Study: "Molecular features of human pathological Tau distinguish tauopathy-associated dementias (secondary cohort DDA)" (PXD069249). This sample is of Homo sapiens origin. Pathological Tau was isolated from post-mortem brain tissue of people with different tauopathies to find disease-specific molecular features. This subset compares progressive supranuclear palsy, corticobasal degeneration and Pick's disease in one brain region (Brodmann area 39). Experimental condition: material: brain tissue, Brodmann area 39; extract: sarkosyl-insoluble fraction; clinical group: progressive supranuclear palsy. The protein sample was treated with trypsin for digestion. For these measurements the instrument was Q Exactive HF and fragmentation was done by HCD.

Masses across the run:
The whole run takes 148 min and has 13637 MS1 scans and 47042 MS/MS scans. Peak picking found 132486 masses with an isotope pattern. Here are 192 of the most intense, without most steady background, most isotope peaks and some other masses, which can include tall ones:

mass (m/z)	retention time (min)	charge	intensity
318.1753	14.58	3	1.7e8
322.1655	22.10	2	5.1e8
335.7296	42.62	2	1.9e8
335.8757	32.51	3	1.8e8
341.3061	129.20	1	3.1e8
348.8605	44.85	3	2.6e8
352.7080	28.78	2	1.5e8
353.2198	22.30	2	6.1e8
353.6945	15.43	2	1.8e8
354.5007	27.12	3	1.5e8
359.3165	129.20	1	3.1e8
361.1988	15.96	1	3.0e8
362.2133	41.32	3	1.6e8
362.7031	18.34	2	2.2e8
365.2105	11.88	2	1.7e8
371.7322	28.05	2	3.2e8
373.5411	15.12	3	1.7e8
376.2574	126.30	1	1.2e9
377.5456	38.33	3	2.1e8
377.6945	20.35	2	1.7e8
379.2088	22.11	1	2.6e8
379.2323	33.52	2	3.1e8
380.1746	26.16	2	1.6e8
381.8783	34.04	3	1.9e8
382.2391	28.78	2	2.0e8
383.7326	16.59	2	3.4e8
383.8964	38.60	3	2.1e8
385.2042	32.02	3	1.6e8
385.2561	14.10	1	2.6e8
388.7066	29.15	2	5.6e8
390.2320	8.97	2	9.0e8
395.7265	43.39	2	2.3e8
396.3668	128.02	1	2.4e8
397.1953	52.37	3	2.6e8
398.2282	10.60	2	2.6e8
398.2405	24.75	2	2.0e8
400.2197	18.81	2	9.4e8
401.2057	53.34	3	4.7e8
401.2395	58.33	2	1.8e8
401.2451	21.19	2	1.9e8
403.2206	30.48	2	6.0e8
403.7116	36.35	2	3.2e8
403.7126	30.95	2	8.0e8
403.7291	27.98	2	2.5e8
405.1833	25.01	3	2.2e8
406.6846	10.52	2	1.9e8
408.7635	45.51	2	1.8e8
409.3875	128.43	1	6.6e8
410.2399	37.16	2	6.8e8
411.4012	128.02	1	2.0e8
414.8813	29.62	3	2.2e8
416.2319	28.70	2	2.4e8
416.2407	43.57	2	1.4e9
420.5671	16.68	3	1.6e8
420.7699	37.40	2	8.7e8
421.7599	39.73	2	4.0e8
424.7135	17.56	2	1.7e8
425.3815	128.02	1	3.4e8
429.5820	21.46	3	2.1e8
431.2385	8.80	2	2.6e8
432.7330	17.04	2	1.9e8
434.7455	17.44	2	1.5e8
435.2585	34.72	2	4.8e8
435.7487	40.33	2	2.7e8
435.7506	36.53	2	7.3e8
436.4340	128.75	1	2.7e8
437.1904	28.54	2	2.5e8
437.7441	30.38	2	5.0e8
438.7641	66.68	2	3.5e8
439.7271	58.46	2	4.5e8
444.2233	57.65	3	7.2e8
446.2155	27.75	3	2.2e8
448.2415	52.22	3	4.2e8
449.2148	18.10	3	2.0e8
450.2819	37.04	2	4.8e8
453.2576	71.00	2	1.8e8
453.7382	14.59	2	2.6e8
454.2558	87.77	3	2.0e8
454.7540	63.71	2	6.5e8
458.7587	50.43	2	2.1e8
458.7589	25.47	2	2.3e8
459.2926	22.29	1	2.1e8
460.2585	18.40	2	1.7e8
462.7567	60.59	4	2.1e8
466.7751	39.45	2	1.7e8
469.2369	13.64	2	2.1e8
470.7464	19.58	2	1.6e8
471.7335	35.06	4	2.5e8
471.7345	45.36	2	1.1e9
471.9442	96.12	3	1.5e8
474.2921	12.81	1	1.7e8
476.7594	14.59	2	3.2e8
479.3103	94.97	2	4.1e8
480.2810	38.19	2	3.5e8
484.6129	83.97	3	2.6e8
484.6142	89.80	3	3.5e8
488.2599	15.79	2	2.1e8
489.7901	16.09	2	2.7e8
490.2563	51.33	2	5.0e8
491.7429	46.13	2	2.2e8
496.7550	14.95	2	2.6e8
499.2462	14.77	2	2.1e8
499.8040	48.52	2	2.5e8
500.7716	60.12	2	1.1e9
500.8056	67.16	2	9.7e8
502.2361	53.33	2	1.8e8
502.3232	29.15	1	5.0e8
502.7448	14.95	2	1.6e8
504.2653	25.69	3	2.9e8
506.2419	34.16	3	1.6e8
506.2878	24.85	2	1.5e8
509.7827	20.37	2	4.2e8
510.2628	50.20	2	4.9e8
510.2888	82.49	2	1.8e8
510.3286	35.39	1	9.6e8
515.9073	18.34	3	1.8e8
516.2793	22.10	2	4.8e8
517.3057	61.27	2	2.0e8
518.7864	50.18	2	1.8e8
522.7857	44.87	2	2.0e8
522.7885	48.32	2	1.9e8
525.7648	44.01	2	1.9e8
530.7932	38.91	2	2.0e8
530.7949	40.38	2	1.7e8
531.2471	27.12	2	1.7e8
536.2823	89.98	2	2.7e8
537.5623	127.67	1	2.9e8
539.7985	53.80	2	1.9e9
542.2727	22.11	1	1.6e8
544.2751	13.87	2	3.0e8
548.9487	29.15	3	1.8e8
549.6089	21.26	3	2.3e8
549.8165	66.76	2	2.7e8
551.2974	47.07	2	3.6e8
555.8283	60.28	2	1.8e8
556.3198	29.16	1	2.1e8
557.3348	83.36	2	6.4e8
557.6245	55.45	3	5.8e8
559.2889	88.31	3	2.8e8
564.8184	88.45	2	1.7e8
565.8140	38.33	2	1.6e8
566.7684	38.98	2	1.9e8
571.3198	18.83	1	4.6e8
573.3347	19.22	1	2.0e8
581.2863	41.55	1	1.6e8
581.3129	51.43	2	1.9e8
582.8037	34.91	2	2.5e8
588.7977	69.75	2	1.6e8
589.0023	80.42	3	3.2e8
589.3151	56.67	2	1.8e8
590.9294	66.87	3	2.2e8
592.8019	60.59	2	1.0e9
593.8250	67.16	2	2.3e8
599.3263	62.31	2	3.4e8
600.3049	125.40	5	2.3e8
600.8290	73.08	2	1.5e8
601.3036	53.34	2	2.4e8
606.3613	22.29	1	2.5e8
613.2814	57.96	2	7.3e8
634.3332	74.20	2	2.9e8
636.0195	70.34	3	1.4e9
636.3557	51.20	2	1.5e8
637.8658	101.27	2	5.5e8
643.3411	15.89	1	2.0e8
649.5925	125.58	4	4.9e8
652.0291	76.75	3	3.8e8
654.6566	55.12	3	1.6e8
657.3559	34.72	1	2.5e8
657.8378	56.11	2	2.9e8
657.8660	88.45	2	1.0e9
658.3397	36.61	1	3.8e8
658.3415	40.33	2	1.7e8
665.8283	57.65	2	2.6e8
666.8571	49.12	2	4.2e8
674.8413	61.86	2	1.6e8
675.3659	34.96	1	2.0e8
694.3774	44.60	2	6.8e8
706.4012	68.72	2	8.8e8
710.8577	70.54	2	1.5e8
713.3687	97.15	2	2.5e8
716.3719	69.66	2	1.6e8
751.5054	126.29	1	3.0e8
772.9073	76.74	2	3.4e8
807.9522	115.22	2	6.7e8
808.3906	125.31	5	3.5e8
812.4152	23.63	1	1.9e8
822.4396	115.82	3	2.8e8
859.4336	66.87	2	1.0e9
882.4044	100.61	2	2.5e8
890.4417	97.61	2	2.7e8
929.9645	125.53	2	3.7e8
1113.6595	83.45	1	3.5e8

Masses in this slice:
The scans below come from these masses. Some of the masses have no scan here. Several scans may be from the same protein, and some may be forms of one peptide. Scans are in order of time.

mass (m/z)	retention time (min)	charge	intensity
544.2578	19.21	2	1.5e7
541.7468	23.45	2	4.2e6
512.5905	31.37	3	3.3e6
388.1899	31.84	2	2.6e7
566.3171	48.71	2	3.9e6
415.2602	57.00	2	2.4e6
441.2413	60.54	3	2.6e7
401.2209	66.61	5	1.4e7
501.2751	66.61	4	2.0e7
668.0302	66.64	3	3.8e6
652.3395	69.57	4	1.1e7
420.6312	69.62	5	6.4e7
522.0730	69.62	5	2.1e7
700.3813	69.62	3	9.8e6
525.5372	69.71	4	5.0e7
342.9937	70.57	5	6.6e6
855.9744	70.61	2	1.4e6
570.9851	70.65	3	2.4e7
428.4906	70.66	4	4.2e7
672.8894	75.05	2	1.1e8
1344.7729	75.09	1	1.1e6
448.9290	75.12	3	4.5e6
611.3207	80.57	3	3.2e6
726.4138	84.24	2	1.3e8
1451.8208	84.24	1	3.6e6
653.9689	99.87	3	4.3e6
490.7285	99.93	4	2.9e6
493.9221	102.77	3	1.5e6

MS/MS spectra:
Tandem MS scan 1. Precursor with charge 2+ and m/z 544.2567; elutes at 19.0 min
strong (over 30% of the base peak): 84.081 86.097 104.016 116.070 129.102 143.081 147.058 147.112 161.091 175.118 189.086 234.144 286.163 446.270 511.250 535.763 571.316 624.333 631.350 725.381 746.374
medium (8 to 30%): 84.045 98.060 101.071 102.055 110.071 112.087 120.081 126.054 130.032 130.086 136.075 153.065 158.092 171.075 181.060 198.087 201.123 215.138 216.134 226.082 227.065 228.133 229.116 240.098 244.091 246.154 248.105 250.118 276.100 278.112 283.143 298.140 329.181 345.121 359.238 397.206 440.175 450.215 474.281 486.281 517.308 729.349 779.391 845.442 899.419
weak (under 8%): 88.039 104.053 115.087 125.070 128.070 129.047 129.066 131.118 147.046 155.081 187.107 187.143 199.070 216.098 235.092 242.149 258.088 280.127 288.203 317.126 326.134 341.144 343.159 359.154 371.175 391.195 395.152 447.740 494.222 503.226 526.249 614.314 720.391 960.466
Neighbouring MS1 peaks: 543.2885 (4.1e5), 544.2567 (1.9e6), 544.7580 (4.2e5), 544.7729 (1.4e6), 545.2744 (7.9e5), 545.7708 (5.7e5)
Peptide matches:
1. STC[Propionamide]TINYSK	0.99
Protein: Alpha-aminoadipic semialdehyde dehydrogenase (ALDH7A1, P49419)
Ion assignments: 147.112 -> y1 | 234.144 -> y2 | 397.206 -> y3 | 511.250 -> y4 | 624.333 -> y5 | 725.381 -> y6 | 899.419 -> y7 | 450.215 -> y7 2+ | 189.086 -> b2 | 129.102 -> y1-H2O | 130.086 -> y1-NH3 | 216.134 -> y2-H2O | 494.222 -> y4-NH3 | 171.075 -> b2-H2O | 345.121 -> b3-H2O | 161.091 -> a2 | 329.181 -> internal TIN | 391.195 -> internal INY | 503.226 -> internal C[Propionamide]TIN | 84.081 -> K-NH3 immonium | 86.097 -> L/I immonium | 136.075 -> Y immonium
Looks chimeric with: QDVDNASLAR/2 at m/z 544.77, with 175.118 -> y1 | 244.091 -> b2 | 246.154 -> y2 | 343.159 -> b3 | 359.238 -> y3 | 446.270 -> y4 | 517.308 -> y5 | 631.350 -> y6 | 746.374 -> y7 | 845.442 -> y8 | 960.466 -> y9

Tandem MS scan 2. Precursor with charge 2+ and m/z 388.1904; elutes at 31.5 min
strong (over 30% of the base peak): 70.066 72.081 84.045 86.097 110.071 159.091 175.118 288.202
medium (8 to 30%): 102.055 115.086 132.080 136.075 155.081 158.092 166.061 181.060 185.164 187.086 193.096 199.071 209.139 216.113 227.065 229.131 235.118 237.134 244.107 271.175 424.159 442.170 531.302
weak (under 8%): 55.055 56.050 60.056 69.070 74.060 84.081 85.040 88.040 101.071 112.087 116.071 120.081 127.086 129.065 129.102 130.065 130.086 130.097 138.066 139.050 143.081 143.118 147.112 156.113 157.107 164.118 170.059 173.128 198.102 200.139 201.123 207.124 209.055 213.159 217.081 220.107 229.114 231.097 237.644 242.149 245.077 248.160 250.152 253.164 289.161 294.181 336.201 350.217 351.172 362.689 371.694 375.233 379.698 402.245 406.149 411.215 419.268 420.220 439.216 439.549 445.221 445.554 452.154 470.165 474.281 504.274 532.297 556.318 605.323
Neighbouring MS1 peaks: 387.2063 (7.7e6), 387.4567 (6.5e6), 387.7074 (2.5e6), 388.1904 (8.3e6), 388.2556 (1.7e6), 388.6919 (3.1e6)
Peptide matches: no reliable match

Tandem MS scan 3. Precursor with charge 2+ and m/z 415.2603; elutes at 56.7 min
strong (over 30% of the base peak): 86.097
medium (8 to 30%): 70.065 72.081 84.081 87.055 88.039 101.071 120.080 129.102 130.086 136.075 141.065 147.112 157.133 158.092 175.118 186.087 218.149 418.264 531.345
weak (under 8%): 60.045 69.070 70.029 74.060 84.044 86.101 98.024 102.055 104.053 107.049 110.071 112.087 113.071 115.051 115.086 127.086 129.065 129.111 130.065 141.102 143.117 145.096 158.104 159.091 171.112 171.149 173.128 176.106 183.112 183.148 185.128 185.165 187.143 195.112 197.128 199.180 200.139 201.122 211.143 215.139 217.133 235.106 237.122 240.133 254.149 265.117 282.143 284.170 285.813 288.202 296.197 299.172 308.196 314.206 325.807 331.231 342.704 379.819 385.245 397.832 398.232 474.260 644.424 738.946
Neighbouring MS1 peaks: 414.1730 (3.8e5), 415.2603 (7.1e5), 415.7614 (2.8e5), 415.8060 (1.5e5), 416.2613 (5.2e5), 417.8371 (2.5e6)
Peptide matches:
1. NALLSLAK	0.99
Protein: Annexin A1 (ANXA1, P04083)
Ion assignments: 147.112 -> y1 | 218.149 -> y2 | 331.231 -> y3 | 418.264 -> y4 | 531.345 -> y5 | 644.424 -> y6 | 186.087 -> b2 | 299.172 -> b3 | 129.102 -> y1-H2O | 130.086 -> y1-NH3 | 200.139 -> y2-H2O | 201.122 -> y2-NH3 | 314.206 -> y3-NH3 | 282.143 -> b3-NH3 | 87.055 -> a1 | 158.092 -> a2 | 157.133 -> internal AL-CO | 185.128 -> internal AL | 385.245 -> internal ALLS | 60.045 -> S immonium | 84.081 -> K-NH3 immonium | 86.097 -> L/I immonium

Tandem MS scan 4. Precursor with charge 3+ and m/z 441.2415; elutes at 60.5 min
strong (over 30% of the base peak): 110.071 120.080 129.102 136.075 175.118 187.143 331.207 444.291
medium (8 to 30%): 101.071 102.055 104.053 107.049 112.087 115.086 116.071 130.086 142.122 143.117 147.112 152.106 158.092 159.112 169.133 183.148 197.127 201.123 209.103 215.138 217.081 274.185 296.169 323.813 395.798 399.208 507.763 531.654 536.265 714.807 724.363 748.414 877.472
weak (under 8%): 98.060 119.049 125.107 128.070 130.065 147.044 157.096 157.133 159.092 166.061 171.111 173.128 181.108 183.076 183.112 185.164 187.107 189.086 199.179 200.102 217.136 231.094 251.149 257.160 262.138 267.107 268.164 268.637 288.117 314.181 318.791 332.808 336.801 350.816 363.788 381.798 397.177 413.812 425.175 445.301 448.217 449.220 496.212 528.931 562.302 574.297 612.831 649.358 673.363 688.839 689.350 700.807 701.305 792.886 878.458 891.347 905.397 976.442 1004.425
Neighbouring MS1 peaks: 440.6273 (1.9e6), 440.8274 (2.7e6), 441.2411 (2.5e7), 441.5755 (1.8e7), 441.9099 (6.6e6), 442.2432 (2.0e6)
Peptide matches:
1. PPIHEVIHSHR	0.99
Protein: Hyaluronan and proteoglycan link protein 2 (HAPLN2, Q9GZV7)
Ion assignments: 175.118 -> y1 | 399.208 -> y3 | 536.265 -> y4 | 268.637 -> y4 2+ | 649.358 -> y5 | 748.414 -> y6 | 507.763 -> y8 2+ | 612.831 -> y10 2+ | 574.297 -> b5 | 673.363 -> b6 | 158.092 -> y1-NH3 | 102.055 -> E immonium | 110.071 -> H immonium | 112.087 -> R-NH3 immonium

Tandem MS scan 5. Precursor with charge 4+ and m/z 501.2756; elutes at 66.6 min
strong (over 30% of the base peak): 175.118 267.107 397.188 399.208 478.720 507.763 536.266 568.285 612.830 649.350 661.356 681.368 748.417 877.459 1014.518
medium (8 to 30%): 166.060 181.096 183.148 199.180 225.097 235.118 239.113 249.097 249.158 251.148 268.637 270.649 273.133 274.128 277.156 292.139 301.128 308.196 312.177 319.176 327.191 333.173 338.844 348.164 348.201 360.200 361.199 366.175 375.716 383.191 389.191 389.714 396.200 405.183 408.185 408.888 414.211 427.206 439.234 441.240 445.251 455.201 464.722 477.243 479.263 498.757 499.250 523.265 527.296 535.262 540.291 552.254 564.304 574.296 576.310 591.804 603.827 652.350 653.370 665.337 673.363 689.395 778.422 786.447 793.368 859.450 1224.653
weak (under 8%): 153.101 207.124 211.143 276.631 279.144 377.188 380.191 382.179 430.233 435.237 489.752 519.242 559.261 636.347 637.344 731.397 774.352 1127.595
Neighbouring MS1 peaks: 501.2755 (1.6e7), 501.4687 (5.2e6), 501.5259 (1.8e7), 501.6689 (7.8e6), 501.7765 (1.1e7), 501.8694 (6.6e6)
Against scan 4, this peptide measures about 680.37 Da heavier. Recurring here: that scan's y1, y3, y4, y4 2+, y5, y6, y8 2+ and y10 2+.
Peptide matches:
1. GPHYLLPPIHEVIHSHR	0.99
Protein: Hyaluronan and proteoglycan link protein 2 (HAPLN2, Q9GZV7)
Ion assignments: 175.118 -> y1 | 312.177 -> y2 | 399.208 -> y3 | 536.266 -> y4 | 268.637 -> y4 2+ | 649.350 -> y5 | 748.417 -> y6 | 877.459 -> y7 | 439.234 -> y7 2+ | 1014.518 -> y8 | 507.763 -> y8 2+ | 338.844 -> y8 3+ | 1127.595 -> y9 | 564.304 -> y9 2+ | 1224.653 -> y10 | 612.830 -> y10 2+ | 408.888 -> y10 3+ | 661.356 -> y11 2+ | 441.240 -> y11 3+ | 292.139 -> b3 | 455.201 -> b4 | 568.285 -> b5 | 681.368 -> b6 | 778.422 -> b7 | 389.714 -> b7 2+ | 382.179 -> y3-NH3 | 519.242 -> y4-NH3 | 731.397 -> y6-NH3 | 859.450 -> y7-H2O | 430.233 -> y7-H2O 2+ | 498.757 -> y8-H2O 2+ | 499.250 -> y8-NH3 2+ | 603.827 -> y10-H2O 2+ | 652.350 -> y11-H2O 2+ | 274.128 -> b3-H2O | 427.206 -> a4 | 540.291 -> a5 | 653.370 -> a6 | 183.148 -> internal LP-CO | 207.124 -> internal PH-CO | 211.143 -> internal LP | 225.097 -> internal HS | 235.118 -> internal PH | 239.113 -> internal HE-CO | 249.097 -> internal HE-H2O | 249.158 -> internal YL-CO | 251.148 -> internal IH | 267.107 -> internal HE | 273.133 -> internal HY-CO | 277.156 -> internal YL | 301.128 -> internal HY | 308.196 -> internal LPP | 348.164 -> internal HEV-H2O | 348.201 -> internal PIH | 366.175 -> internal HEV | 380.191 -> internal IHE | 414.211 -> internal HYL | 445.251 -> internal PPIH | 477.243 -> internal PIHE | 527.296 -> internal HYLL | 574.296 -> internal PPIHE | 576.310 -> internal PIHEV | 673.363 -> internal PPIHEV | 689.395 -> internal PIHEVI

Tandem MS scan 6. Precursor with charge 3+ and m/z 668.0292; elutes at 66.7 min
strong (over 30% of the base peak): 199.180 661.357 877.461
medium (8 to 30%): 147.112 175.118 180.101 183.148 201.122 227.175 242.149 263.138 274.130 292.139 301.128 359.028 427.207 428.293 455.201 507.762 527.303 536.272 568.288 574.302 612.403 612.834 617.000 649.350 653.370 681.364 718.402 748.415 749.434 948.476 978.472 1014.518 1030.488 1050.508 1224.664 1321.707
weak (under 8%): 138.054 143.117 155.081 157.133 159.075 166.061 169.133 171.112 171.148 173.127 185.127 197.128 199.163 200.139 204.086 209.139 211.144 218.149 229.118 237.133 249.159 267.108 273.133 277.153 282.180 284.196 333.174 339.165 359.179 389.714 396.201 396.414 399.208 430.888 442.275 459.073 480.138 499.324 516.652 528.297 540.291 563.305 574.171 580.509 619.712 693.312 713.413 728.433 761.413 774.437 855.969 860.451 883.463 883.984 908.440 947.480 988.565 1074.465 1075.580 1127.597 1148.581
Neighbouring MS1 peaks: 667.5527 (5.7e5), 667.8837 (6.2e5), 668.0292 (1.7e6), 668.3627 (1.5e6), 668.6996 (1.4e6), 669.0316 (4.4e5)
The same neutral mass as scan 5, at another charge and at about the same time. Recurring here: scan 5's y6, y7, y8, y8 2+, y9, y10, y10 2+ and y11 2+.
Peptide matches:
1. GPHYLLPPIHEVIHSHR	0.99
Protein: Hyaluronan and proteoglycan link protein 2 (HAPLN2, Q9GZV7)
Ion assignments: 175.118 -> y1 | 399.208 -> y3 | 536.272 -> y4 | 649.350 -> y5 | 748.415 -> y6 | 877.461 -> y7 | 1014.518 -> y8 | 507.762 -> y8 2+ | 1127.597 -> y9 | 1224.664 -> y10 | 612.834 -> y10 2+ | 1321.707 -> y11 | 661.357 -> y11 2+ | 774.437 -> y13 2+ | 855.969 -> y14 2+ | 155.081 -> b2 | 292.139 -> b3 | 455.201 -> b4 | 568.288 -> b5 | 681.364 -> b6 | 389.714 -> b7 2+ | 988.565 -> b9 | 563.305 -> b10 2+ | 274.130 -> b3-H2O | 427.207 -> a4 | 540.291 -> a5 | 653.370 -> a6 | 183.148 -> internal LP-CO | 199.180 -> internal LL-CO | 201.122 -> internal EV-CO | 211.144 -> internal LP | 227.175 -> internal LL | 229.118 -> internal EV | 249.159 -> internal YL-CO | 267.108 -> internal HE | 273.133 -> internal HY-CO | 277.153 -> internal YL | 301.128 -> internal HY

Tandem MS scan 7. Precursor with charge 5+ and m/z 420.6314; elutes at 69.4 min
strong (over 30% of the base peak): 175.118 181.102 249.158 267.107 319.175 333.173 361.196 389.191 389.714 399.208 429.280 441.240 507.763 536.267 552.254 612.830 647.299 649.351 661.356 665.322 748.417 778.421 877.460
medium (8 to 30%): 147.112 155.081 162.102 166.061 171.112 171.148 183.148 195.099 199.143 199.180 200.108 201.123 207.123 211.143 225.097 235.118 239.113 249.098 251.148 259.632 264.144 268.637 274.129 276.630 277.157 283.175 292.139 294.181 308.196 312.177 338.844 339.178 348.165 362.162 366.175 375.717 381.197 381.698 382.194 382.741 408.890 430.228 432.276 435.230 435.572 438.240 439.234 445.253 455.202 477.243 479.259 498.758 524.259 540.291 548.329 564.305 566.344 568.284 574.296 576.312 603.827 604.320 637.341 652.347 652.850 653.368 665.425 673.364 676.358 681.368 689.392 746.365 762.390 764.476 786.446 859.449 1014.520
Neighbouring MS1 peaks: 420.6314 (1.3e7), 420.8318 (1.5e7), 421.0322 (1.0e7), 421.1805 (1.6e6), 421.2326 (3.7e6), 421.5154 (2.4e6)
Compared with scan 5, this peptide measures about 97.05 Da heavier. Shared peaks include scan 5's y8, y8 2+, y8 3+, y9 2+, y10 2+, y10 3+, y11 2+ and y11 3+. Moved by the same mass, divided by the ion's charge: that scan's b3 to 389.191 (b4 here), b4 to 552.254 (b5 here), b6 to 778.421 (b7 here), b7 2+ to 438.240 (b8 2+ here).
Peptide matches:
1. PGPHYLLPPIHEVIHSHR	0.99
Protein: Hyaluronan and proteoglycan link protein 2 (HAPLN2, Q9GZV7)
Ion assignments: 175.118 -> y1 | 312.177 -> y2 | 399.208 -> y3 | 200.108 -> y3 2+ | 536.267 -> y4 | 268.637 -> y4 2+ | 649.351 -> y5 | 748.417 -> y6 | 877.460 -> y7 | 439.234 -> y7 2+ | 1014.520 -> y8 | 507.763 -> y8 2+ | 338.844 -> y8 3+ | 564.305 -> y9 2+ | 612.830 -> y10 2+ | 408.890 -> y10 3+ | 661.356 -> y11 2+ | 441.240 -> y11 3+ | 155.081 -> b2 | 389.191 -> b4 | 195.099 -> b4 2+ | 552.254 -> b5 | 276.630 -> b5 2+ | 333.173 -> b6 2+ | 778.421 -> b7 | 389.714 -> b7 2+ | 438.240 -> b8 2+ | 676.358 -> b12 2+ | 381.197 -> y3-H2O | 259.632 -> y4-H2O 2+ | 859.449 -> y7-H2O | 430.228 -> y7-H2O 2+ | 498.758 -> y8-H2O 2+ | 603.827 -> y10-H2O 2+ | 604.320 -> y10-NH3 2+ | 652.347 -> y11-H2O 2+ | 652.850 -> y11-NH3 2+ | 361.196 -> a4 | 524.259 -> a5 | 183.148 -> internal LP-CO | 207.123 -> internal PH-CO | 211.143 -> internal LP | 225.097 -> internal HS | 235.118 -> internal PH | 239.113 -> internal HE-CO | 249.098 -> internal HE-H2O | 251.148 -> internal IH | 267.107 -> internal HE | 292.139 -> internal GPH | 308.196 -> internal LPP | 348.165 -> internal HEV-H2O | 366.175 -> internal HEV | 445.253 -> internal PPIH | 455.202 -> internal GPHY | 477.243 -> internal PIHE | 479.259 -> internal IHEV | 574.296 -> internal PPIHE | 576.312 -> internal PIHEV | 673.364 -> internal PPIHEV | 689.392 -> internal PIHEVI | 339.178 -> y8 3+ isotope

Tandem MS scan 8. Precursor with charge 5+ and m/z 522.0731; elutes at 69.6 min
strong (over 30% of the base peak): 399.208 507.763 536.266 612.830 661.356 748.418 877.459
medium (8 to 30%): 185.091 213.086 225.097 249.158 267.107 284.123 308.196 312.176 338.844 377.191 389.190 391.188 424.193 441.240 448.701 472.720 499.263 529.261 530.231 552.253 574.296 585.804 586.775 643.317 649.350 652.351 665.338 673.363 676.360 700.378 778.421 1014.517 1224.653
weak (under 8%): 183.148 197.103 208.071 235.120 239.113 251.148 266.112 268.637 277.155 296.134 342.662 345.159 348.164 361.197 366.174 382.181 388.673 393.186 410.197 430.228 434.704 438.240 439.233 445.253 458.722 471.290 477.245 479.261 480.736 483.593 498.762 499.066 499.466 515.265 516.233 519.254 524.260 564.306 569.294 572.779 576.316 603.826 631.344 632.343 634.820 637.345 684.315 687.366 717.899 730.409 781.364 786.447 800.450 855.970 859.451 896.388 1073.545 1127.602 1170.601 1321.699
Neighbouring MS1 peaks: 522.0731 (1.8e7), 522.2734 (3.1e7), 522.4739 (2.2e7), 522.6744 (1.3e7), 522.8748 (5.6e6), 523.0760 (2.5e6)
Relative to scan 7, this peptide measures about 507.21 Da heavier. The two peak together, so the shorter may have broken off the longer in the ion source. The peaks in common include that scan's y7 2+, y8, y8 2+, y8 3+, y9 2+, y10 2+, y11 2+ and y11 3+. Moved by the same mass, divided by the ion's charge: scan 7's b4 to 896.388 (b9 here), b4 2+ to 448.701 (b9 2+ here), b5 2+ to 530.231 (b10 2+ here), b6 2+ to 586.775 (b11 2+ here), b7 2+ to 643.317 (b12 2+ here).
Peptide matches:
1. DPASHPGPHYLLPPIHEVIHSHR	0.99
Protein: Hyaluronan and proteoglycan link protein 2 (HAPLN2, Q9GZV7)
Ion assignments: 312.176 -> y2 | 399.208 -> y3 | 536.266 -> y4 | 268.637 -> y4 2+ | 649.350 -> y5 | 748.418 -> y6 | 877.459 -> y7 | 439.233 -> y7 2+ | 1014.517 -> y8 | 507.763 -> y8 2+ | 338.844 -> y8 3+ | 1127.602 -> y9 | 564.306 -> y9 2+ | 1224.653 -> y10 | 612.830 -> y10 2+ | 1321.699 -> y11 | 661.356 -> y11 2+ | 441.240 -> y11 3+ | 717.899 -> y12 2+ | 855.970 -> y14 2+ | 700.378 -> y18 3+ | 499.066 -> y22 5+ | 213.086 -> b2 | 284.123 -> b3 | 896.388 -> b9 | 448.701 -> b9 2+ | 530.231 -> b10 2+ | 586.775 -> b11 2+ | 643.317 -> b12 2+ | 382.181 -> y3-NH3 | 631.344 -> y5-H2O | 730.409 -> y6-H2O | 859.451 -> y7-H2O | 430.228 -> y7-H2O 2+ | 498.762 -> y8-H2O 2+ | 603.826 -> y10-H2O 2+ | 652.351 -> y11-H2O 2+ | 266.112 -> b3-H2O | 185.091 -> a2 | 197.103 -> internal SH-CO | 225.097 -> internal SH | 235.120 -> internal HP | 239.113 -> internal HE-CO | 249.158 -> internal YL-CO | 251.148 -> internal IH | 267.107 -> internal HE | 277.155 -> internal YL | 296.134 -> internal ASH | 308.196 -> internal LPP | 348.164 -> internal HEV-H2O | 366.174 -> internal HEV | 389.190 -> internal HPGP | 393.186 -> internal PASH | 445.253 -> internal PPIH | 477.245 -> internal PIHE | 479.261 -> internal IHEV | 552.253 -> internal PGPHY | 574.296 -> internal PPIHE | 665.338 -> internal PGPHYL | 673.363 -> internal PPIHEV | 499.263 -> y22 5+ isotope | 499.466 -> y22 5+ 2nd isotope

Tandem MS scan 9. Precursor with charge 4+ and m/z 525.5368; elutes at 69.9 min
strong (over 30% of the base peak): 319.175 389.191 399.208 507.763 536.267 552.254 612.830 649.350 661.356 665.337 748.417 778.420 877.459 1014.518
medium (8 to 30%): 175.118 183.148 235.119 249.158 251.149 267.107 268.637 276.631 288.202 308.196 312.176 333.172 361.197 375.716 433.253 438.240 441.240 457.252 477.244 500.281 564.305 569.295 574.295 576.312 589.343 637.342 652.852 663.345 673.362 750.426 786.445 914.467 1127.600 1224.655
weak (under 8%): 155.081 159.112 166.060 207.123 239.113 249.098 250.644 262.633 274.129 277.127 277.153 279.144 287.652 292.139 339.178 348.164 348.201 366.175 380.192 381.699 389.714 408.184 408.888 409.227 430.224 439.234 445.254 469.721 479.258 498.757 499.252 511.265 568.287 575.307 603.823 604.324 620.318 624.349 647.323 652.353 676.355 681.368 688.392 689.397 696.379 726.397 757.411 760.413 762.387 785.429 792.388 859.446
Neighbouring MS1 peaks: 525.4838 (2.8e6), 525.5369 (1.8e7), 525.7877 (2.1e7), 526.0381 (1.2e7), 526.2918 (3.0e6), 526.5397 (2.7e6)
The same neutral mass as scan 7, in a different charge state. The peaks in common include scan 7's y7 2+, y8, y8 2+, y9 2+, y10 2+, y10 3+, y11 2+ and y11 3+.
Peptide matches:
1. PGPHYLLPPIHEVIHSHR	0.99
Protein: Hyaluronan and proteoglycan link protein 2 (HAPLN2, Q9GZV7)
Ion assignments: 175.118 -> y1 | 312.176 -> y2 | 399.208 -> y3 | 536.267 -> y4 | 268.637 -> y4 2+ | 649.350 -> y5 | 748.417 -> y6 | 877.459 -> y7 | 439.234 -> y7 2+ | 1014.518 -> y8 | 507.763 -> y8 2+ | 1127.600 -> y9 | 564.305 -> y9 2+ | 1224.655 -> y10 | 612.830 -> y10 2+ | 408.888 -> y10 3+ | 661.356 -> y11 2+ | 441.240 -> y11 3+ | 155.081 -> b2 | 389.191 -> b4 | 552.254 -> b5 | 276.631 -> b5 2+ | 665.337 -> b6 | 333.172 -> b6 2+ | 778.420 -> b7 | 389.714 -> b7 2+ | 438.240 -> b8 2+ | 676.355 -> b12 2+ | 859.446 -> y7-H2O | 430.224 -> y7-H2O 2+ | 498.757 -> y8-H2O 2+ | 499.252 -> y8-NH3 2+ | 603.823 -> y10-H2O 2+ | 652.353 -> y11-H2O 2+ | 647.323 -> b6-H2O | 760.413 -> b7-H2O | 361.197 -> a4 | 637.342 -> a6 | 750.426 -> a7 | 207.123 -> internal PH-CO | 235.119 -> internal PH | 239.113 -> internal HE-CO | 249.098 -> internal HE-H2O | 249.158 -> internal YL-CO | 251.149 -> internal IH | 267.107 -> internal HE | 277.153 -> internal YL | 292.139 -> internal GPH | 308.196 -> internal LPP | 348.164 -> internal HEV-H2O | 348.201 -> internal PIH | 366.175 -> internal HEV | 380.192 -> internal IHE | 445.254 -> internal PPIH | 477.244 -> internal PIHE | 479.258 -> internal IHEV | 511.265 -> internal PHYL | 574.295 -> internal PPIHE | 576.312 -> internal PIHEV | 624.349 -> internal PHYLL | 673.362 -> internal PPIHEV | 689.397 -> internal PIHEVI | 604.324 -> y10-H2O 2+ isotope | 652.852 -> y11-H2O 2+ isotope

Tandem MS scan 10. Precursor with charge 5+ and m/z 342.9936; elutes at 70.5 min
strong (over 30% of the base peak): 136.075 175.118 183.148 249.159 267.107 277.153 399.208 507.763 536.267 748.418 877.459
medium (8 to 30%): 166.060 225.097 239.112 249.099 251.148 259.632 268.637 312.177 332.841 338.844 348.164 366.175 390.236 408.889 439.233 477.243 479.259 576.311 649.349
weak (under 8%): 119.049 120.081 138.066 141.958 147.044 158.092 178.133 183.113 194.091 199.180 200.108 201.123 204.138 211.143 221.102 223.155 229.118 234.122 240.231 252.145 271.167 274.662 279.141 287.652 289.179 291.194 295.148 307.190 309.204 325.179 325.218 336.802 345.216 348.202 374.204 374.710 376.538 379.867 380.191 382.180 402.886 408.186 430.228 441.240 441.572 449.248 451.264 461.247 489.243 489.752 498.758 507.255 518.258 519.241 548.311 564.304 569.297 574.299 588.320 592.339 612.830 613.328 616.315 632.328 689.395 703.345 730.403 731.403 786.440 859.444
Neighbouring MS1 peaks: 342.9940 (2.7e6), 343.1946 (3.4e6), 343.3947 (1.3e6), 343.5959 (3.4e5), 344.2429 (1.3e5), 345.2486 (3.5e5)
Compared with scan 6, this peptide measures about 291.13 Da lighter. The peaks in common include scan 6's y1, y3, y4, y5, y6, y7, y8 2+ and y10 2+. Moved by the same mass: scan 6's b5 to 277.153 (b2 here), b6 to 390.236 (b3 here).
Peptide matches:
1. YLLPPIHEVIHSHR	0.99
Protein: Hyaluronan and proteoglycan link protein 2 (HAPLN2, Q9GZV7)
Ion assignments: 175.118 -> y1 | 312.177 -> y2 | 399.208 -> y3 | 200.108 -> y3 2+ | 536.267 -> y4 | 268.637 -> y4 2+ | 649.349 -> y5 | 325.179 -> y5 2+ | 748.418 -> y6 | 374.710 -> y6 2+ | 877.459 -> y7 | 439.233 -> y7 2+ | 507.763 -> y8 2+ | 338.844 -> y8 3+ | 564.304 -> y9 2+ | 376.538 -> y9 3+ | 612.830 -> y10 2+ | 408.889 -> y10 3+ | 441.240 -> y11 3+ | 277.153 -> b2 | 390.236 -> b3 | 158.092 -> y1-NH3 | 295.148 -> y2-NH3 | 382.180 -> y3-NH3 | 518.258 -> y4-H2O | 519.241 -> y4-NH3 | 259.632 -> y4-H2O 2+ | 632.328 -> y5-NH3 | 730.403 -> y6-H2O | 859.444 -> y7-H2O | 430.228 -> y7-H2O 2+ | 498.758 -> y8-H2O 2+ | 249.159 -> a2 | 183.148 -> internal LP-CO | 201.123 -> internal EV-CO | 211.143 -> internal LP | 223.155 -> internal IH-CO | 225.097 -> internal HS | 229.118 -> internal EV | 239.112 -> internal HE-CO | 249.099 -> internal HE-H2O | 251.148 -> internal IH | 267.107 -> internal HE | 348.164 -> internal HEV-H2O | 348.202 -> internal PIH | 366.175 -> internal HEV | 380.191 -> internal IHE | 477.243 -> internal PIHE | 479.259 -> internal IHEV | 574.299 -> internal PPIHE | 576.311 -> internal PIHEV | 689.395 -> internal PIHEVI | 136.075 -> Y immonium | 441.572 -> y11 3+ isotope | 613.328 -> y10 2+ isotope

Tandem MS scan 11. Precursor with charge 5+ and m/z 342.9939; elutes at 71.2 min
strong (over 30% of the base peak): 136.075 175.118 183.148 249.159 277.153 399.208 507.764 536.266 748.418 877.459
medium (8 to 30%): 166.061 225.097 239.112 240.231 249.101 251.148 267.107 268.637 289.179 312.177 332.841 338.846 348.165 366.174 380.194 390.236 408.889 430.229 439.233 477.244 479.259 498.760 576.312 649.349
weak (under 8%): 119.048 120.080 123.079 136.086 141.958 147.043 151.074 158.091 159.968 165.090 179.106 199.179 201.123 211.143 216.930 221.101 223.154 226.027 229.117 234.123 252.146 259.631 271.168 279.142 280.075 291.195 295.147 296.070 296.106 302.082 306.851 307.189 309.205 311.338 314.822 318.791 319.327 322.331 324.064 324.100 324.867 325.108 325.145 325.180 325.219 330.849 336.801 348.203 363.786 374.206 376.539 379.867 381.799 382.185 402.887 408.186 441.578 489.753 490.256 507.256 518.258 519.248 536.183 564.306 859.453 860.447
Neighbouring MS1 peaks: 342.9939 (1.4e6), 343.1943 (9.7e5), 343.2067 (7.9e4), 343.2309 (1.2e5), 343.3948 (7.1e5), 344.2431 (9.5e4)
Same precursor as scan 10. The peaks in common include scan 10's y6, y7, y7 2+, y8 2+, y8 3+, y9 2+, y9 3+ and y10 3+.
Peptide matches:
1. YLLPPIHEVIHSHR	0.99
Protein: Hyaluronan and proteoglycan link protein 2 (HAPLN2, Q9GZV7)
Ion assignments: 175.118 -> y1 | 312.177 -> y2 | 399.208 -> y3 | 536.266 -> y4 | 268.637 -> y4 2+ | 649.349 -> y5 | 325.180 -> y5 2+ | 748.418 -> y6 | 877.459 -> y7 | 439.233 -> y7 2+ | 507.764 -> y8 2+ | 338.846 -> y8 3+ | 564.306 -> y9 2+ | 376.539 -> y9 3+ | 408.889 -> y10 3+ | 277.153 -> b2 | 390.236 -> b3 | 158.091 -> y1-NH3 | 295.147 -> y2-NH3 | 382.185 -> y3-NH3 | 518.258 -> y4-H2O | 259.631 -> y4-H2O 2+ | 859.453 -> y7-H2O | 430.229 -> y7-H2O 2+ | 498.760 -> y8-H2O 2+ | 249.159 -> a2 | 183.148 -> internal LP-CO | 201.123 -> internal EV-CO | 211.143 -> internal LP | 223.154 -> internal IH-CO | 225.097 -> internal HS | 229.117 -> internal EV | 239.112 -> internal HE-CO | 251.148 -> internal IH | 267.107 -> internal HE | 348.165 -> internal HEV-H2O | 348.203 -> internal PIH | 366.174 -> internal HEV | 380.194 -> internal IHE | 477.244 -> internal PIHE | 479.259 -> internal IHEV | 576.312 -> internal PIHEV | 136.075 -> Y immonium

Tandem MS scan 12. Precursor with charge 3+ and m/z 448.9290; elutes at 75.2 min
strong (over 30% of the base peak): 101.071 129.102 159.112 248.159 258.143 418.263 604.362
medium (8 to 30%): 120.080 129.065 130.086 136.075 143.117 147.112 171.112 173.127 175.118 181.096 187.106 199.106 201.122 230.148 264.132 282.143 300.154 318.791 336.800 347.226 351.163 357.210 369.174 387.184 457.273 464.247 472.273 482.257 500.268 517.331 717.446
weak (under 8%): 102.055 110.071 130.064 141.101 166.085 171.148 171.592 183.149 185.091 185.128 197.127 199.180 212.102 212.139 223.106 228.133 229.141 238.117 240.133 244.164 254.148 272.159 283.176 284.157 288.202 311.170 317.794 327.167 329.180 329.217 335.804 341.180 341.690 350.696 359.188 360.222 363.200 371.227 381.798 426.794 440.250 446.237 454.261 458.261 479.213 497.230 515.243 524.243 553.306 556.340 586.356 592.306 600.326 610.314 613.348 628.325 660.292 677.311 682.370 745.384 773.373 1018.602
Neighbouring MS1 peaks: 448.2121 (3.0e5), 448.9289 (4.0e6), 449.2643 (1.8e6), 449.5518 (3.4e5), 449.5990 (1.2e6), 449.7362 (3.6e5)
Peptide matches:
1. GAPTTSLISVAVTK	0.99
Protein: Alpha-aminoadipic semialdehyde dehydrogenase (ALDH7A1, P49419)
Ion assignments: 147.112 -> y1 | 248.159 -> y2 | 347.226 -> y3 | 418.263 -> y4 | 517.331 -> y5 | 604.362 -> y6 | 717.446 -> y7 | 1018.602 -> y10 | 129.065 -> b2 | 327.167 -> b4 | 515.243 -> b6 | 628.325 -> b7 | 129.102 -> y1-H2O | 130.086 -> y1-NH3 | 230.148 -> y2-H2O | 329.217 -> y3-H2O | 201.122 -> y4-NH3 2+ | 586.356 -> y6-H2O | 497.230 -> b6-H2O | 610.314 -> b7-H2O | 101.071 -> a2 | 240.133 -> internal SVA-H2O | 254.148 -> internal AVT-H2O | 258.143 -> internal SVA | 272.159 -> internal AVT | 282.143 -> internal PTT-H2O | 300.154 -> internal PTT | 357.210 -> internal SVAV | 371.227 -> internal ISVA | 387.184 -> internal PTTS | 500.268 -> internal PTTSL | 613.348 -> internal PTTSLI

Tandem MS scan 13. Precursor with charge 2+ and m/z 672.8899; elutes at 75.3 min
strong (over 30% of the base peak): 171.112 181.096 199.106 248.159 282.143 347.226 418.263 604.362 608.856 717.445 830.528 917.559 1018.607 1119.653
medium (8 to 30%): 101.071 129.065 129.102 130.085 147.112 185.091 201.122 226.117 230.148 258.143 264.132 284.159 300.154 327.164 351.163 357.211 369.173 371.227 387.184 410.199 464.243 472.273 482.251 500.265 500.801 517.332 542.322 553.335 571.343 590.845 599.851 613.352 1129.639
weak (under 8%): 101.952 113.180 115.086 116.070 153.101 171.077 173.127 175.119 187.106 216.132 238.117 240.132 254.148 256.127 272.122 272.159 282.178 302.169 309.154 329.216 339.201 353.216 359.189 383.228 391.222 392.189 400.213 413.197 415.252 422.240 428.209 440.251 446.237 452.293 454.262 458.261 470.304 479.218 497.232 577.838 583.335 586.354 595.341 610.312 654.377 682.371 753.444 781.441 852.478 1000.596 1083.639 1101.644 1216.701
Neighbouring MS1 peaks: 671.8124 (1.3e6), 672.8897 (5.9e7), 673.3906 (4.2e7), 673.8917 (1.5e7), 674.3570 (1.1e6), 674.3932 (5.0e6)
Same neutral mass as scan 12, at another charge and at about the same time. Shared peaks include scan 12's y1, y2, y3, y4, y5, y6, y7 and y10.
Peptide matches:
1. GAPTTSLISVAVTK	0.99
Protein: Alpha-aminoadipic semialdehyde dehydrogenase (ALDH7A1, P49419)
Ion assignments: 147.112 -> y1 | 248.159 -> y2 | 347.226 -> y3 | 418.263 -> y4 | 517.332 -> y5 | 604.362 -> y6 | 717.445 -> y7 | 830.528 -> y8 | 917.559 -> y9 | 1018.607 -> y10 | 1119.653 -> y11 | 1216.701 -> y12 | 608.856 -> y12 2+ | 129.065 -> b2 | 226.117 -> b3 | 327.164 -> b4 | 428.209 -> b5 | 129.102 -> y1-H2O | 130.085 -> y1-NH3 | 230.148 -> y2-H2O | 329.216 -> y3-H2O | 586.354 -> y6-H2O | 1000.596 -> y10-H2O | 500.801 -> y10-H2O 2+ | 1101.644 -> y11-H2O | 599.851 -> y12-H2O 2+ | 309.154 -> b4-H2O | 410.199 -> b5-H2O | 497.232 -> b6-H2O | 610.312 -> b7-H2O | 101.071 -> a2 | 400.213 -> a5 | 171.112 -> internal VA | 173.127 -> internal SL-CO | 181.096 -> internal PT-H2O | 187.106 -> internal SV | 199.106 -> internal PT | 201.122 -> internal SL | 240.132 -> internal SVA-H2O | 254.148 -> internal AVT-H2O | 258.143 -> internal SVA | 272.159 -> internal AVT | 282.143 -> internal PTT-H2O | 284.159 -> internal TSL-H2O | 300.154 -> internal PTT | 302.169 -> internal TSL | 357.211 -> internal SVAV | 371.227 -> internal ISVA | 387.184 -> internal PTTS | 415.252 -> internal TSLI | 500.265 -> internal PTTSL | 613.352 -> internal PTTSLI

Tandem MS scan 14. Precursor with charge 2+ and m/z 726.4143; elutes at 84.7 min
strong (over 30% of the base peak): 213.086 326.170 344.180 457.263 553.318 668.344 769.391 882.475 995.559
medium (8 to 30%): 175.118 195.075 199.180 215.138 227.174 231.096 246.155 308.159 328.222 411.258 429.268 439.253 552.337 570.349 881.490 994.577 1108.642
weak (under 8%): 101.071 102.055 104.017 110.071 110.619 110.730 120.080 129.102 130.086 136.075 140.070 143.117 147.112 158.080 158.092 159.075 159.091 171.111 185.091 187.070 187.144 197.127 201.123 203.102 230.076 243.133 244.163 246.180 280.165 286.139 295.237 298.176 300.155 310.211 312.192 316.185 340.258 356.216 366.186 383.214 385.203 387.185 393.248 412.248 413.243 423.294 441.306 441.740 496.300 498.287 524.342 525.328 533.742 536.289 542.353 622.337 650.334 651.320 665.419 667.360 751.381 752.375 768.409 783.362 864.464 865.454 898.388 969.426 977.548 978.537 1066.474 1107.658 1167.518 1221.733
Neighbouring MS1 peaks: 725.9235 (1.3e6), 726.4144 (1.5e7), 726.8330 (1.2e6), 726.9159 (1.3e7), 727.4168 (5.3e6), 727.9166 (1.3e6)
Peptide matches:
1. ETLILITN[Deamidated]GLHAR	0.99
Protein: Hyaluronan and proteoglycan link protein 2 (HAPLN2, Q9GZV7)
Ion assignments: 175.118 -> y1 | 246.155 -> y2 | 383.214 -> y3 | 496.300 -> y4 | 553.318 -> y5 | 668.344 -> y6 | 769.391 -> y7 | 385.203 -> y7 2+ | 882.475 -> y8 | 441.740 -> y8 2+ | 995.559 -> y9 | 498.287 -> y9 2+ | 1108.642 -> y10 | 1221.733 -> y11 | 231.096 -> b2 | 344.180 -> b3 | 457.263 -> b4 | 570.349 -> b5 | 158.092 -> y1-NH3 | 366.186 -> y3-NH3 | 536.289 -> y5-NH3 | 651.320 -> y6-NH3 | 751.381 -> y7-H2O | 864.464 -> y8-H2O | 865.454 -> y8-NH3 | 977.548 -> y9-H2O | 978.537 -> y9-NH3 | 213.086 -> b2-H2O | 326.170 -> b3-H2O | 439.253 -> b4-H2O | 552.337 -> b5-H2O | 665.419 -> b6-H2O | 881.490 -> b8-H2O | 102.055 -> a1 | 203.102 -> a2 | 316.185 -> a3 | 429.268 -> a4 | 542.353 -> a5 | 143.117 -> internal GL-CO | 171.111 -> internal GL | 187.144 -> internal TL-CO | 197.127 -> internal TL-H2O | 199.180 -> internal LI-CO | 215.138 -> internal TL | 227.174 -> internal LI | 286.139 -> internal N[Deamidated]GL | 310.211 -> internal TLI-H2O | 328.222 -> internal TLI | 340.258 -> internal LIL | 387.185 -> internal ITN[Deamidated]G | 441.306 -> internal TLIL | 110.071 -> H immonium

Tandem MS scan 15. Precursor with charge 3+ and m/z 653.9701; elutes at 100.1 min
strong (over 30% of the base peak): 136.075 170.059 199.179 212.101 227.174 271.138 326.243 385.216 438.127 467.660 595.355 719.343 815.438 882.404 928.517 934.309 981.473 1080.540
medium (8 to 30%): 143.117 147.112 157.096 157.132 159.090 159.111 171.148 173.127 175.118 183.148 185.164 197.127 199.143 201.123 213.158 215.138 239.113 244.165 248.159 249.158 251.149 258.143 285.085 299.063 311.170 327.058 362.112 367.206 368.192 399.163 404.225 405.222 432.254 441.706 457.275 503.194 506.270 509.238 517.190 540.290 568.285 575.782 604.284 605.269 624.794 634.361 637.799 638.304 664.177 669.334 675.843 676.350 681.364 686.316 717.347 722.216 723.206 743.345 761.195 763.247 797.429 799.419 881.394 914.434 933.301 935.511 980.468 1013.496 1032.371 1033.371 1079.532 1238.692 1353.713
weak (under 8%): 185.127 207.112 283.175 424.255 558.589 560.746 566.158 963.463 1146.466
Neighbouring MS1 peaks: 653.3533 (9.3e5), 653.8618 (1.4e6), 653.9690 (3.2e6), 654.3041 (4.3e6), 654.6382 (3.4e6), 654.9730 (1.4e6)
Peptide matches:
1. VGNPWDPNVLYGPLHTK with an iron(III) ion in place of three protons (+52.911 Da) (unlocalised)	0.90
Protein: Alpha-aminoadipic semialdehyde dehydrogenase (ALDH7A1, P49419)
Ion assignments: 147.112 -> y1 | 248.159 -> y2 | 385.216 -> y3 | 595.355 -> y5 | 815.438 -> y7 | 928.517 -> y8 | 1238.692 -> y11 | 157.096 -> b2 | 271.138 -> b3 | 368.192 -> b4 | 722.216 -> b6 | 933.301 -> b8 | 1032.371 -> b9 | 367.206 -> y3-H2O | 634.361 -> y6-H2O | 797.429 -> y7-H2O | 311.170 -> internal PNV | 405.222 -> internal GPLH | 424.255 -> internal PNVL | 136.075 -> Y immonium | 159.090 -> W immonium

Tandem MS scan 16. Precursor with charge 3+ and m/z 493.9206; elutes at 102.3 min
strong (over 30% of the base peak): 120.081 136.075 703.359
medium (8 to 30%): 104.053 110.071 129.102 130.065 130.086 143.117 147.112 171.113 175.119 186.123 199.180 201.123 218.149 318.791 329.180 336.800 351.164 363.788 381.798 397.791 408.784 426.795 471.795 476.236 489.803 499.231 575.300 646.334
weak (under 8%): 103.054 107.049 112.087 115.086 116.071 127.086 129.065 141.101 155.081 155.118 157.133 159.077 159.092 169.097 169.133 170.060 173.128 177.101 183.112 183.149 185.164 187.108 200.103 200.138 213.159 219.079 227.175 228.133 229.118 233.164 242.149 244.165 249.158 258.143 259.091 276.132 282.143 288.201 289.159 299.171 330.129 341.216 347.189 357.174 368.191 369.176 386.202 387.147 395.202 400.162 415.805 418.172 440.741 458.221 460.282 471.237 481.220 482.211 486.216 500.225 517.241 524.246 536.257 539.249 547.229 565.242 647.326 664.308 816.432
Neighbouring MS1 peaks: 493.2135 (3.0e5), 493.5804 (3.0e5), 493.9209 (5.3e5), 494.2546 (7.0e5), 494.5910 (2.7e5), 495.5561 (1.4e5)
Peptide matches:
1. QAVSMFLGAVEEAK	0.99
Protein: Alpha-aminoadipic semialdehyde dehydrogenase (ALDH7A1, P49419)
Ion assignments: 147.112 -> y1 | 218.149 -> y2 | 347.189 -> y3 | 476.236 -> y4 | 575.300 -> y5 | 646.334 -> y6 | 703.359 -> y7 | 200.103 -> b2 | 299.171 -> b3 | 386.202 -> b4 | 517.241 -> b5 | 664.308 -> b6 | 129.102 -> y1-H2O | 130.086 -> y1-NH3 | 200.138 -> y2-H2O | 201.123 -> y2-NH3 | 329.180 -> y3-H2O | 458.221 -> y4-H2O | 282.143 -> b3-NH3 | 368.191 -> b4-H2O | 369.176 -> b4-NH3 | 499.231 -> b5-H2O | 129.065 -> internal GA | 143.117 -> internal AV-CO | 169.097 -> internal VS-H2O | 171.113 -> internal AV | 187.108 -> internal VS | 219.079 -> internal SM | 228.133 -> internal GAV | 229.118 -> internal VE | 242.149 -> internal LGA | 258.143 -> internal AVS | 259.091 -> internal EE | 330.129 -> internal EEA | 341.216 -> internal LGAV | 357.174 -> internal GAVE | 104.053 -> M immonium | 120.081 -> F immonium

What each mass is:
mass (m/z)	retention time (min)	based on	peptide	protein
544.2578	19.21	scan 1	STC[Propionamide]TINYSK	ALDH7A1
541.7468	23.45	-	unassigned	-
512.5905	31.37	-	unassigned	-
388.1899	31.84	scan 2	unassigned	-
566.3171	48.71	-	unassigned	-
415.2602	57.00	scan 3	NALLSLAK	ANXA1
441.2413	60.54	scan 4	PPIHEVIHSHR	HAPLN2
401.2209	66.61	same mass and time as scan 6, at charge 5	GPHYLLPPIHEVIHSHR	HAPLN2
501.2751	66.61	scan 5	GPHYLLPPIHEVIHSHR	HAPLN2
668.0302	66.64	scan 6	GPHYLLPPIHEVIHSHR	HAPLN2
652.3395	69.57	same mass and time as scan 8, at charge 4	DPASHPGPHYLLPPIHEVIHSHR	HAPLN2
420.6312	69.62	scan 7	PGPHYLLPPIHEVIHSHR	HAPLN2
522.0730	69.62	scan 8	DPASHPGPHYLLPPIHEVIHSHR	HAPLN2
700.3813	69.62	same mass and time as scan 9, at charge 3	PGPHYLLPPIHEVIHSHR	HAPLN2
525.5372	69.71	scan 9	PGPHYLLPPIHEVIHSHR	HAPLN2
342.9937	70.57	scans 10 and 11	YLLPPIHEVIHSHR	HAPLN2
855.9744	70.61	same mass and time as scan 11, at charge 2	YLLPPIHEVIHSHR	HAPLN2
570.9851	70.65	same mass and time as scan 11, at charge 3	YLLPPIHEVIHSHR	HAPLN2
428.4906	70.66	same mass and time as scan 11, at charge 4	YLLPPIHEVIHSHR	HAPLN2
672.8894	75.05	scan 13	GAPTTSLISVAVTK	ALDH7A1
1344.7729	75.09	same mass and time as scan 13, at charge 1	GAPTTSLISVAVTK	ALDH7A1
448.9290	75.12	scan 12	GAPTTSLISVAVTK	ALDH7A1
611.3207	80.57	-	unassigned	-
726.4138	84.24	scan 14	ETLILITN[Deamidated]GLHAR	HAPLN2
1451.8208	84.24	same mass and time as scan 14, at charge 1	ETLILITN[Deamidated]GLHAR	HAPLN2
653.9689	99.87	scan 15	VGNPWDPNVLYGPLHTK with an iron(III) ion in place of three protons (+52.911 Da); the site is not settled	ALDH7A1
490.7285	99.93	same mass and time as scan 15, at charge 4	VGNPWDPNVLYGPLHTK and an iron(III) ion in place of three protons (+52.911 Da), position not fixed by the fragments	ALDH7A1
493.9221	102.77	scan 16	QAVSMFLGAVEEAK	ALDH7A1

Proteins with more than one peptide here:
- Scans 1, 12, 13, 15 and 16: 4 peptides of Alpha-aminoadipic semialdehyde dehydrogenase (ALDH7A1, P49419). These scans cover residues 219-232, 359-389 and 520-528 of its 539 residues.
- Scans 4, 5, 6, 7, 8, 9, 10, 11 and 14: 6 peptides of Hyaluronan and proteoglycan link protein 2 (HAPLN2, Q9GZV7). These scans cover residues 27-49 and 80-92 of its 340 residues.